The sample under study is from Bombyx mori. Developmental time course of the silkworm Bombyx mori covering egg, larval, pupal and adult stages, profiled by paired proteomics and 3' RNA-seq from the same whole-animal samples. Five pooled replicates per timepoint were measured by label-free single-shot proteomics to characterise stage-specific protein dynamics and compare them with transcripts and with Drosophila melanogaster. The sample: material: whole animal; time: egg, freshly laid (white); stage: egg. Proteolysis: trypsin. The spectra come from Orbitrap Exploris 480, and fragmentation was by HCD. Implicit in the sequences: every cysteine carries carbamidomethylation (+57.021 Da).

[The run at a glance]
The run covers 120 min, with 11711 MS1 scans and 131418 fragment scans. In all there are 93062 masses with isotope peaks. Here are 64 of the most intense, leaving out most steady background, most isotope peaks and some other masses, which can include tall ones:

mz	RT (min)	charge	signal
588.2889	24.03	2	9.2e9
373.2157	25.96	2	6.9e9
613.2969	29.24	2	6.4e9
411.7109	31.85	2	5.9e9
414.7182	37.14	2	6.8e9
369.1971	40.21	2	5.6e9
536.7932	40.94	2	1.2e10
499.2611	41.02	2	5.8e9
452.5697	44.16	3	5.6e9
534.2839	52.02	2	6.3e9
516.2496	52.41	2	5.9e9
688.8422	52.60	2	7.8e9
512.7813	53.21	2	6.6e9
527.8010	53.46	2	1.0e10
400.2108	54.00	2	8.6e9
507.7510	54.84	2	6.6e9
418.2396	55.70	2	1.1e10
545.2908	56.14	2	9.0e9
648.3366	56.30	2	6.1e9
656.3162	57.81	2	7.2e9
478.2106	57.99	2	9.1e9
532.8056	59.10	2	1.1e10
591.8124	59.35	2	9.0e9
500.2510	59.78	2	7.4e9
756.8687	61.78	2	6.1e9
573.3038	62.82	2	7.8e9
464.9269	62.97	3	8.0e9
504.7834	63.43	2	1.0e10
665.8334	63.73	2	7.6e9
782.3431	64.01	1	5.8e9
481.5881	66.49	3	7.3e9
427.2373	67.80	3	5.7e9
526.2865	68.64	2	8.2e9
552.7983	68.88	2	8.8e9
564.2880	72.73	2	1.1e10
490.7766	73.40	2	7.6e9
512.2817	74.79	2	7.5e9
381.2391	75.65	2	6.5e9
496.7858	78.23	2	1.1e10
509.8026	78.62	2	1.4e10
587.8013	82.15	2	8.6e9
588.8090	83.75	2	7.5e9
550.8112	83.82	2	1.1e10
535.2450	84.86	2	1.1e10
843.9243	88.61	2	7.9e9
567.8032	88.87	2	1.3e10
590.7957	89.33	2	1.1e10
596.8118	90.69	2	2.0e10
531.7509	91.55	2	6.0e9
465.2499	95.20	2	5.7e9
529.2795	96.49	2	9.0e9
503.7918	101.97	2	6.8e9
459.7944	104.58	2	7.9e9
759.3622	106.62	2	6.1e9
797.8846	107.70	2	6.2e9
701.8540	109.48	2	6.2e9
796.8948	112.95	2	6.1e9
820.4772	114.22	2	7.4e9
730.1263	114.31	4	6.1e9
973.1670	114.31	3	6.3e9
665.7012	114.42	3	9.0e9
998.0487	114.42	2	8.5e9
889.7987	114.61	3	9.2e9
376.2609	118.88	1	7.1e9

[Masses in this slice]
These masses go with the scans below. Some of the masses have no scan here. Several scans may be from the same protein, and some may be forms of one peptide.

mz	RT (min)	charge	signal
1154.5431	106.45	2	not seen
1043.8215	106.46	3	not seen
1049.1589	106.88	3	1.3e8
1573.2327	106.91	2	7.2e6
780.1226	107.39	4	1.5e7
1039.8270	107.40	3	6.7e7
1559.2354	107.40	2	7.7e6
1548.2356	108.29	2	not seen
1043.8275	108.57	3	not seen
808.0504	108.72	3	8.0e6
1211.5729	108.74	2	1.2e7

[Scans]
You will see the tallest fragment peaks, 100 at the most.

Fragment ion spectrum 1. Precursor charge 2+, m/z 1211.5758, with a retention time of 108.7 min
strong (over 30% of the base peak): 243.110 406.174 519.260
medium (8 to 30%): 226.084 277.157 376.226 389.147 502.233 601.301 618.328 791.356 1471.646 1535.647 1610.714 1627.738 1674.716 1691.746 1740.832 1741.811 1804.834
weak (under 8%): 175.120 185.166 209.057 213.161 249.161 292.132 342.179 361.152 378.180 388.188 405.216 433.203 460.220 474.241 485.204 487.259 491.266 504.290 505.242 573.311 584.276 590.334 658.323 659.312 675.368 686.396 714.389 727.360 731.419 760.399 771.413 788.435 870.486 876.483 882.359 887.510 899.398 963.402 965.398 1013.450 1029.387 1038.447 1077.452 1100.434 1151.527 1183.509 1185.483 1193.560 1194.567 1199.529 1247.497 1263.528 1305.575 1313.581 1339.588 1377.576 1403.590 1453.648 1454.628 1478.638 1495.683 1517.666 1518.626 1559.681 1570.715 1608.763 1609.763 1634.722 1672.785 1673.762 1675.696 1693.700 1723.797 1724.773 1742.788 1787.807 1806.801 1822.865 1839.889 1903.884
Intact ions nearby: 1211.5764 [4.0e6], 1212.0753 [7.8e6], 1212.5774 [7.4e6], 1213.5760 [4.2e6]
Potential peptides:
- NQYLVLGVGTNWNGDHM[Oxidation]AFGVN | good, 90%
- NQYLVLGVGTNWNGDH[Oxidation]MAFGVN | speculative, 10%
Localization is not certain.
Source protein: Low molecular mass lipoprotein 3 (LP3, Q00802) (or a close relative)
Peak identities for the leading candidate: 406.174 b3, 243.110 b2, 519.260 b4, 618.328 b5, 226.084 b2-NH3, 1471.646 y14-CH4SO, 1627.738 y16-CH4SO, 1535.647 y14, 1691.746 y16, 389.147 b3-NH3, 277.157 internal YL, 502.233 b4-NH3, 601.301 b5-NH3, 1740.832 y17-CH4SO, 1804.834 y17, 791.356 y7, 1674.716 y16-NH3, 376.226 internal YLV, 1518.626 y14-NH3, 727.360 y7-CH4SO, 590.334 a5, 771.413 b7-NH3, 491.266 a4, 1787.807 y17-NH3, 788.435 b7, 249.161 internal YL-CO, 1077.452 y10, 963.402 y9, 405.216 internal QYL, 731.419 b6, 1839.889 y18-CH4SO, 378.180 a3, 1903.884 y18, 292.132 internal QY, 714.389 b6-NH3, 1570.715 y15-CH4SO, 1263.528 y11, 1634.722 y15, 1478.638 y13, 1013.450 y10-CH4SO, 213.161 internal LV, 1199.529 y11-CH4SO, 887.510 b8, 1377.576 y12, 185.166 internal LV-CO, 1313.581 y12-CH4SO, 870.486 b8-NH3

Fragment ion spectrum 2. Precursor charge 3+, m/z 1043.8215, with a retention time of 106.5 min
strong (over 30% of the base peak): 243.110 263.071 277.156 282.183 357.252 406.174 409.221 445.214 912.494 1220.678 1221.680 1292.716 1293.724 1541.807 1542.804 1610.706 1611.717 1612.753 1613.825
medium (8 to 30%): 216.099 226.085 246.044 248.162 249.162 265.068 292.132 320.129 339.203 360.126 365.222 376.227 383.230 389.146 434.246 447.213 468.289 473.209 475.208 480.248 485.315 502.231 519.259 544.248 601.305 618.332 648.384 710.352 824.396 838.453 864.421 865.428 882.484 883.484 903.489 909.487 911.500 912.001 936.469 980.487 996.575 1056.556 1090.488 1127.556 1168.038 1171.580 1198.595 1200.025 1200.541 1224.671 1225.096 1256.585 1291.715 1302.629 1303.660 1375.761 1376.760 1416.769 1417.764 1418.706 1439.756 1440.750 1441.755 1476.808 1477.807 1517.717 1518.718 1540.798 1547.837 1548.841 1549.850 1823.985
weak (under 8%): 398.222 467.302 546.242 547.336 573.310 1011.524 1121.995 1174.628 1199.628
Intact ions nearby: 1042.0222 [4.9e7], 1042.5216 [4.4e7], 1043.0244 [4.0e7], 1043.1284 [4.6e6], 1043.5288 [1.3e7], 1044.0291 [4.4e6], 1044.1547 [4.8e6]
Potential peptides:
- NQYLVLGVGTNW[Oxidation]NGDHM[Oxidation]AFGVNSVDSFR | speculative, 20%
- NQYLVLGVGTNWNGDH[Oxidation]M[Oxidation]AFGVNSVDSFR | speculative, 15%
Localization is not certain.
Source protein: Low molecular mass lipoprotein 3 (LP3, Q00802) (or a close relative), if the peptide is right
Peak identities for the leading candidate: 243.110 b2, 406.174 b3, 409.221 y3, 519.259 b4, 226.085 b2-NH3, 980.487 y9, 601.305 b5-NH3, 1127.556 y10, 824.396 y7, 1168.038 y22-CH4SO^2, 710.352 y6, 1256.585 y23^2, 618.332 b5, 389.146 b3-NH3, 1198.595 y11, 1200.025 y22^2, 502.231 b4-NH3, 1121.995 y20^2

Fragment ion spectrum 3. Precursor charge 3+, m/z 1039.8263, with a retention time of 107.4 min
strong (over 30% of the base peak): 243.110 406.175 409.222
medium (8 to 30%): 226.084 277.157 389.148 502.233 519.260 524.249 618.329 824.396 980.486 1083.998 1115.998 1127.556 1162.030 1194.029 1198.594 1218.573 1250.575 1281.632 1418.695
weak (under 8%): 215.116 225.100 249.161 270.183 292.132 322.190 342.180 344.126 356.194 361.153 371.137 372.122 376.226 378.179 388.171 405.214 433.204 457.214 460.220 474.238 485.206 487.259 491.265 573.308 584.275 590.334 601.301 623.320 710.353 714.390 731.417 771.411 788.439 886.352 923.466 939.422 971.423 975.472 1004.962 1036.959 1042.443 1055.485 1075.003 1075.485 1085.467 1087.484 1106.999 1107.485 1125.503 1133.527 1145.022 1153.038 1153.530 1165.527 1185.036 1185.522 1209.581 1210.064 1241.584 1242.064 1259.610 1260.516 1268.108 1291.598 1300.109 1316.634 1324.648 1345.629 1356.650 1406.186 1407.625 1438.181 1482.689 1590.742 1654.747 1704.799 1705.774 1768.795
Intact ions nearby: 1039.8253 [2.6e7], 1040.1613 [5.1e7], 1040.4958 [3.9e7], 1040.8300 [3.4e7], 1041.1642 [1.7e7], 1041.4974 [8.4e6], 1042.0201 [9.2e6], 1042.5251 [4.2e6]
Compared with scan 1, the neutral mass is about 695.32 Da heavier. Recurring here: that scan's b2, b3, b4, b5, b6 and b7.
Potential peptides:
- NQYLVLGVGTNW[Trp->Kynurenin]NGDHM[Oxidation]AFGVNSVDSFR | good, 85%
Source protein: Low molecular mass lipoprotein 3 (LP3, Q00802) (or a close relative)
Peak identities: 243.110 b2, 406.175 b3, 409.222 y3, 226.084 b2-NH3, 519.260 b4, 980.486 y9, 1194.029 y22^2, 1162.030 y22-CH4SO^2, 1198.594 y11, 1127.556 y10, 824.396 y7, 1083.998 y20-CH4SO^2, 389.148 b3-NH3, 1115.998 y20^2, 1218.573 y23-CH4SO^2, 1250.575 y23^2, 277.157 internal YL, 618.329 b5, 1281.632 y12-CH4SO, 502.233 b4-NH3, 524.249 y4, 1418.695 y13-CH4SO, 710.353 y6, 249.161 internal YL-CO, 1185.522 y22-NH3^2, 1482.689 y13, 376.226 internal YLV, 1345.629 y12, 601.301 b5-NH3, 1268.108 y24-CH4SO^2, 1300.109 y24^2, 1242.064 y23-NH3^2, 1133.527 y21-CH4SO^2, 1107.485 y20-NH3^2, 1590.742 y15-CH4SO, 1165.527 y21^2, 923.466 y8, 1654.747 y15, 491.265 a4, 322.190 y2, 1324.648 y25-CH4SO^2, 292.132 internal QY, 405.214 internal QYL, 623.320 y5, 1291.598 y24-NH3^2, 270.183 internal VLG, 378.179 a3, 1356.650 y25^2, 1087.484 y19^2, 590.334 a5, 225.100 b2-H2O, 1055.485 y19-CH4SO^2, 1185.036 y22-H2O^2, 215.116 a2, 731.417 b6, 771.411 b7-NH3, 1768.795 y16, 1241.584 y23-H2O^2, 1036.959 y18^2, 1004.962 y18-CH4SO^2, 1406.186 y26-CH4SO^2, 788.439 b7, 971.423 y17-NH3^2, 714.390 b6-NH3, 1438.181 y26^2

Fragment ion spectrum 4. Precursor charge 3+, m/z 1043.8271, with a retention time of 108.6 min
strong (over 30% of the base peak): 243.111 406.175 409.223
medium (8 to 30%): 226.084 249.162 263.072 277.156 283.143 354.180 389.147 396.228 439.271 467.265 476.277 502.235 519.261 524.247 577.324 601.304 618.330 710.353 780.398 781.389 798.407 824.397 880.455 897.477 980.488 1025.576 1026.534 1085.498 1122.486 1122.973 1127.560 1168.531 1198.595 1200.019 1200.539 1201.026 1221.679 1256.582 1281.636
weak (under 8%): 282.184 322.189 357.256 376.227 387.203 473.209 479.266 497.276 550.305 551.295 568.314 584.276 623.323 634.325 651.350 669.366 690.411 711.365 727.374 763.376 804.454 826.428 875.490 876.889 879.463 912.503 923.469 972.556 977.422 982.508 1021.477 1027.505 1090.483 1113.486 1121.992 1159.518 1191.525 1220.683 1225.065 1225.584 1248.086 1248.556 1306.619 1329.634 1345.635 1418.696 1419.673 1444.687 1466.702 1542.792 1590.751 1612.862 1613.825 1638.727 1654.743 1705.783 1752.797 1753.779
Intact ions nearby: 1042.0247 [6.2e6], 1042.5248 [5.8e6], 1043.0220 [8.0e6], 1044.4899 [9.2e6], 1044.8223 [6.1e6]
Against scan 3, the neutral mass is about 12.00 Da heavier. The peaks in common include scan 3's y4, y5, y6, y7, y8, y9, y10 and y11. Shifted by that mass, divided by the ion's charge: that scan's y20^2 to 1121.992, y23^2 to 1256.582.
Potential peptides:
- NQYLVLGVGTNW[Dioxidation]NGDHMAFGVNSVDSFR | good, 85%
Source protein: Low molecular mass lipoprotein 3 (LP3, Q00802) (or a close relative)
Peak identities: 243.111 b2, 406.175 b3, 409.223 y3, 519.261 b4, 226.084 b2-NH3, 980.488 y9, 1198.595 y11, 710.353 y6, 1127.560 y10, 824.397 y7, 277.156 internal YL, 389.147 b3-NH3, 618.330 b5, 502.235 b4-NH3, 524.247 y4, 1122.486 y20^2 13C, 249.162 internal YL-CO, 1256.582 y23^2, 601.304 b5-NH3, 1752.797 y16, 1329.634 y12, 376.227 internal YLV, 1121.992 y20^2, 322.189 y2, 1191.525 y22-NH3^2, 1466.702 y13, 1113.486 y20-NH3^2, 923.469 y8, 623.323 y5, 876.889 y16^2, 977.422 y17-NH3^2

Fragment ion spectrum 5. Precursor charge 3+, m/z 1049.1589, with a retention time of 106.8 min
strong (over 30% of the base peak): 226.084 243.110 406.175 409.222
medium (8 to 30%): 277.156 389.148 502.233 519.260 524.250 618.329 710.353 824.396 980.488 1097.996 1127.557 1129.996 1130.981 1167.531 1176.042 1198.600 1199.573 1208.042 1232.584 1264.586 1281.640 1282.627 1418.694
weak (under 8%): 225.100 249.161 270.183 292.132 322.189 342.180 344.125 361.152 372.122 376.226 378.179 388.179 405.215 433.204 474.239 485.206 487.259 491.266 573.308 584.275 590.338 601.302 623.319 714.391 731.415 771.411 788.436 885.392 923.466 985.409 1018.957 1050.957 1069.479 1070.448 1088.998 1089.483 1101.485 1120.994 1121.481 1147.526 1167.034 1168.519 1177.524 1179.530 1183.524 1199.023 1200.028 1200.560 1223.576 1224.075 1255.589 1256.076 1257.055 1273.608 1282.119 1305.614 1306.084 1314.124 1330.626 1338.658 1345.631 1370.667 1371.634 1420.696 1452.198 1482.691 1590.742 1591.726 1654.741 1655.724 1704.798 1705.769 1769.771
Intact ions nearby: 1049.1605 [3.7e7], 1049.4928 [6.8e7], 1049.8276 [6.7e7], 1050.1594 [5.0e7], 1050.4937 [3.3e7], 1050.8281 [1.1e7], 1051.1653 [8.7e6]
Against scan 4, this peptide measures about 16.00 Da heavier. Shared peaks include that scan's y4, y5, y6, y7, y8, y9, y10 and y11. Moved by the same mass, divided by the ion's charge: that scan's y12 to 1345.631, y13 to 1482.691, y20^2 to 1129.996, y23^2 to 1264.586.
Potential peptides:
- NQYLVLGVGTNW[Dioxidation]NGDHM[Oxidation]AFGVNSVDSFR | good, 85%
Source protein: Low molecular mass lipoprotein 3 (LP3, Q00802) (or a close relative)
Peak identities: 243.110 b2, 406.175 b3, 409.222 y3, 226.084 b2-NH3, 519.260 b4, 980.488 y9, 1176.042 y22-CH4SO^2, 1198.600 y11, 1208.042 y22^2, 1282.627 y24-CH4SO^2 13C, 1129.996 y20^2, 1232.584 y23-CH4SO^2, 1264.586 y23^2, 1097.996 y20-CH4SO^2, 824.396 y7, 1127.557 y10, 389.148 b3-NH3, 618.329 b5, 277.156 internal YL, 1281.640 y12-CH4SO, 502.233 b4-NH3, 524.250 y4, 1418.694 y13-CH4SO, 710.353 y6, 1282.119 y24-CH4SO^2, 1482.691 y13, 249.161 internal YL-CO, 1345.631 y12, 1314.124 y24^2, 376.226 internal YLV, 601.302 b5-NH3, 1256.076 y23-NH3^2, 1121.481 y20-NH3^2, 1147.526 y21-CH4SO^2, 1179.530 y21^2, 1590.742 y15-CH4SO, 1338.658 y25-CH4SO^2, 923.466 y8, 322.189 y2, 1370.667 y25^2, 405.215 internal QYL, 1654.741 y15, 491.266 a4, 225.100 b2-H2O, 1199.023 y22-H2O^2, 590.338 a5, 292.132 internal QY, 378.179 a3, 270.183 internal VLG, 623.319 y5, 1069.479 y19-CH4SO^2, 1101.485 y19^2, 771.411 b7-NH3, 1120.994 y20-H2O^2, 985.409 y17-NH3^2, 788.436 b7, 731.415 b6, 1018.957 y18-CH4SO^2, 1050.957 y18^2, 714.391 b6-NH3, 1452.198 y26^2

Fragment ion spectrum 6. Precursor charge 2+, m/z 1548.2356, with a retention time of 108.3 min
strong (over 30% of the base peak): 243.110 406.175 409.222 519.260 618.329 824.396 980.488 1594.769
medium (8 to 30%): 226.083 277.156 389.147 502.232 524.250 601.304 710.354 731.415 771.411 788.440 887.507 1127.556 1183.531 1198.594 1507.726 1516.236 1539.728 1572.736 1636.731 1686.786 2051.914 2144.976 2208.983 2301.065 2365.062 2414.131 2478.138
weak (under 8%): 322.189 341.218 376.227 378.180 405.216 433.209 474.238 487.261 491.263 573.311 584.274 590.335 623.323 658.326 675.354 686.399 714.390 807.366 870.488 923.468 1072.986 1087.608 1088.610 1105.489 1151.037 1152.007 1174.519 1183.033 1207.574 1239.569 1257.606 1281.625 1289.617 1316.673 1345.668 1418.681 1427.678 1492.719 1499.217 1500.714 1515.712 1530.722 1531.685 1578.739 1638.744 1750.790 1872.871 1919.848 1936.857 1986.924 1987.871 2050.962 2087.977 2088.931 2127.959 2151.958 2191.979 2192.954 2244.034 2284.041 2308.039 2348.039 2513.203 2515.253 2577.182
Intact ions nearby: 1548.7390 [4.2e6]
Against scan 3, this peptide measures about 22.00 Da lighter. Shared peaks include that scan's y4, y5, y6, y7, y8, y9, y10 and y11. Moved by the same mass, divided by the ion's charge: that scan's y22^2 to 1183.033, y23^2 to 1239.569.
Potential peptides:
- NQYLVLGVGTNWNGD[Dehydrated]HM[Oxidation]AFGVNSVDSFR | fair, 80%
Source protein: Low molecular mass lipoprotein 3 (LP3, Q00802) (or a close relative), if the peptide is right
Peak identities: 406.175 b3, 243.110 b2, 519.260 b4, 409.222 y3, 618.329 b5, 980.488 y9, 824.396 y7, 2144.976 y20-CH4SO, 2208.983 y20, 2301.065 y22-CH4SO, 524.250 y4, 1198.594 y11, 1127.556 y10, 2365.062 y22, 710.354 y6, 502.232 b4-NH3, 2414.131 y23-CH4SO, 226.083 b2-NH3, 389.147 b3-NH3, 788.440 b7, 1516.236 p-CH4SO^2, 601.304 b5-NH3, 771.411 b7-NH3, 1539.728 p-NH3^2, 1572.736 y15-CH4SO, 2478.138 y23, 731.415 b6, 1183.531 y22^2 13C, 887.507 b8, 277.156 internal YL, 1636.731 y15, 923.468 y8, 491.263 a4, 322.189 y2, 1151.037 y22-CH4SO^2, 376.227 internal YLV, 1207.574 y23-CH4SO^2, 590.335 a5, 1239.569 y23^2, 623.323 y5, 1936.857 y17, 2244.034 y21-CH4SO, 2513.203 y24-CH4SO, 714.390 b6-NH3, 1183.033 y22^2, 2348.039 y22-NH3, 1515.712 y14-CH4SO, 2308.039 y21, 807.366 y7-NH3, 1174.519 y22-NH3^2, 378.180 a3, 1281.625 y12-CH4SO, 2151.958 y19, 405.216 internal QYL, 1418.681 y26-NH3^2

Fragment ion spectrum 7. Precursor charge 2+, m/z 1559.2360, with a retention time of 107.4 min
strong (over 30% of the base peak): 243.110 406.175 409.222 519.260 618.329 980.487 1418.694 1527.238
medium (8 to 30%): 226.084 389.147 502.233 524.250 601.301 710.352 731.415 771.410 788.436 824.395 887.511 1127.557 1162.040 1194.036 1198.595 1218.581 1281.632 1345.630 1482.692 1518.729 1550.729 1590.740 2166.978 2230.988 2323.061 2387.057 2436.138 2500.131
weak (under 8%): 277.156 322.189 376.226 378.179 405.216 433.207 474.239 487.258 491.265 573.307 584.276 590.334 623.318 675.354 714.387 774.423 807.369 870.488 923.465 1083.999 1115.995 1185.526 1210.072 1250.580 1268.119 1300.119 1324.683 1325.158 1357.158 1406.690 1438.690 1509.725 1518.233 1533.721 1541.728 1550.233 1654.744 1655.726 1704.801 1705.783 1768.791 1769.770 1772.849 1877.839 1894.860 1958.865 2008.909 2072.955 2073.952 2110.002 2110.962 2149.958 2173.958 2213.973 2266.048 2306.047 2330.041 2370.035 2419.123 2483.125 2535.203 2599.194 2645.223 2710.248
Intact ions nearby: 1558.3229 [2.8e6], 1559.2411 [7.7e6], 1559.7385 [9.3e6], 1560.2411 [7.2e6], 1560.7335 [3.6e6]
The same neutral mass as scan 3, in a different charge state and at about the same time. The peaks in common include scan 3's y12, y13, y15, y16, y20^2, y22^2, y23^2 and y24^2.
Potential peptides:
- NQYLVLGVGTNW[Trp->Kynurenin]NGDHM[Oxidation]AFGVNSVDSFR | good, 90%
Source protein: Low molecular mass lipoprotein 3 (LP3, Q00802) (or a close relative)
Peak identities: 406.175 b3, 243.110 b2, 409.222 y3, 519.260 b4, 1527.238 p-CH4SO^2, 980.487 y9, 618.329 b5, 1418.694 y13-CH4SO, 824.395 y7, 1198.595 y11, 2166.978 y20-CH4SO, 2323.061 y22-CH4SO, 1482.692 y13, 2230.988 y20, 1127.557 y10, 524.250 y4, 2387.057 y22, 1550.729 p-NH3^2, 2436.138 y23-CH4SO, 226.084 b2-NH3, 502.233 b4-NH3, 710.352 y6, 1281.632 y12-CH4SO, 601.301 b5-NH3, 788.436 b7, 389.147 b3-NH3, 2500.131 y23, 771.410 b7-NH3, 731.415 b6, 887.511 b8, 1345.630 y12, 1194.036 y22^2, 1218.581 y23-CH4SO^2, 1162.040 y22-CH4SO^2, 1590.740 y15-CH4SO, 277.156 internal YL, 1250.580 y23^2, 1654.744 y15, 923.465 y8, 590.334 a5, 623.318 y5, 376.226 internal YLV, 322.189 y2, 491.265 a4, 714.387 b6-NH3, 1768.791 y16, 2266.048 y21-CH4SO, 2008.909 y18-CH4SO, 1772.849 b16, 2370.035 y22-NH3, 1115.995 y20^2, 1894.860 y17-CH4SO, 1533.721 y14-CH4SO, 1268.119 y24-CH4SO^2, 1300.119 y24^2, 1550.233 p-H2O^2, 405.216 internal QYL, 378.179 a3, 1185.526 y22-NH3^2, 2330.041 y21, 2173.958 y19, 1958.865 y17, 2483.125 y23-NH3, 807.369 y7-NH3

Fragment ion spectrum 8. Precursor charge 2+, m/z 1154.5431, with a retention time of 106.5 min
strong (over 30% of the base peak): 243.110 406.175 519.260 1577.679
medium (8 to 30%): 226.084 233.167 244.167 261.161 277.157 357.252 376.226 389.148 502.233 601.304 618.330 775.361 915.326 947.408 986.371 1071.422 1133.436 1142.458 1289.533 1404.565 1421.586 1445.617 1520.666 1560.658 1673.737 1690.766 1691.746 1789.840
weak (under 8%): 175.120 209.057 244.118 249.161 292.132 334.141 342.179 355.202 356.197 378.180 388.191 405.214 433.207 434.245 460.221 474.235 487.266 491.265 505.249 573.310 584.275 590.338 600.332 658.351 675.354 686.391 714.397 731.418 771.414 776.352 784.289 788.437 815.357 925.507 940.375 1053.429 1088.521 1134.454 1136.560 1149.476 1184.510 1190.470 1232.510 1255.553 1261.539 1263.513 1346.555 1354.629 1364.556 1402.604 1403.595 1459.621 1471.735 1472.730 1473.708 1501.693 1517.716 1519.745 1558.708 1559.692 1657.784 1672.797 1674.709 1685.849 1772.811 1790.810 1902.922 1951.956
Against scan 1, this peptide measures about 114.07 Da lighter. Shared peaks include scan 1's b2, b3, b4, b5, b6 and b7. Shifted by that mass: scan 1's y11 to 1149.476 (y10 here), y12 to 1263.513 (y11 here), y13 to 1364.556 (y12 here), y14 to 1421.586 (y13 here), y15 to 1520.666 (y14 here).
Potential peptides:
- NQYLVLGVGTNW[Oxidation]NGDHMAFGV | good, 85%
Source protein: Low molecular mass lipoprotein 3 (LP3, Q00802) (or a close relative)
Peak identities: 406.175 b3, 243.110 b2, 519.260 b4, 1577.679 y15, 1421.586 y13, 1690.766 y16, 618.330 b5, 226.084 b2-NH3, 502.233 b4-NH3, 1560.658 y15-NH3, 389.148 b3-NH3, 277.157 internal YL, 1673.737 y16-NH3, 947.408 y9, 601.304 b5-NH3, 1404.565 y13-NH3, 1789.840 y17, 1520.666 y14, 376.226 internal YLV, 1559.692 y15-H2O, 491.265 a4, 292.132 internal QY, 1403.595 y13-H2O, 1346.555 y12-H2O, 771.414 b7-NH3, 1149.476 y10, 405.214 internal QYL, 815.357 y8-H2O, 731.418 b6, 1088.521 y20-H2O^2, 788.437 b7, 249.161 internal YL-CO, 1263.513 y11, 378.180 a3, 1902.922 y18, 1772.811 y17-NH3, 776.352 y7, 1364.556 y12

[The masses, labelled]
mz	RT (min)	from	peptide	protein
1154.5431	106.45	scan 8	NQYLVLGVGTNW[Oxidation]NGDHMAFGV	LP3 (or a close relative)
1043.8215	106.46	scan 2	NQYLVLGVGTNW[Oxidation]NGDHM[Oxidation]AFGVNSVDSFR (only a guess)	LP3 (or a close relative), if the peptide is right
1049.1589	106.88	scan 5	NQYLVLGVGTNW[Dioxidation]NGDHM[Oxidation]AFGVNSVDSFR	LP3 (or a close relative)
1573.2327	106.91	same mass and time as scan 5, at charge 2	NQYLVLGVGTNW[Dioxidation]NGDHM[Oxidation]AFGVNSVDSFR	LP3 (or a close relative)
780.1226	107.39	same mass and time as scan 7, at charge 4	NQYLVLGVGTNW[Trp->Kynurenin]NGDHM[Oxidation]AFGVNSVDSFR	LP3 (or a close relative)
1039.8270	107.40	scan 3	NQYLVLGVGTNW[Trp->Kynurenin]NGDHM[Oxidation]AFGVNSVDSFR	LP3 (or a close relative)
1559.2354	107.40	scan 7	NQYLVLGVGTNW[Trp->Kynurenin]NGDHM[Oxidation]AFGVNSVDSFR	LP3 (or a close relative)
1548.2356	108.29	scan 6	NQYLVLGVGTNWNGD[Dehydrated]HM[Oxidation]AFGVNSVDSFR (uncertain)	LP3 (or a close relative), if the peptide is right
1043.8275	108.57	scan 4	NQYLVLGVGTNW[Dioxidation]NGDHMAFGVNSVDSFR	LP3 (or a close relative)
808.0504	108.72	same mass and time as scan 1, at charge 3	NQYLVLGVGTNWNGDHM[Oxidation]AFGVN (site uncertain)	LP3 (or a close relative)
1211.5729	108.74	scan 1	NQYLVLGVGTNWNGDHM[Oxidation]AFGVN (site uncertain)	LP3 (or a close relative)

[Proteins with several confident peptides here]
- Scans 1, 3, 4, 5, 7 and 8: 3 peptides of Low molecular mass lipoprotein 3 (LP3, Q00802). These scans cover residues 167-194 of its 256 residues. Each could also come from a close relative. Scans 2 and 6 may belong here too.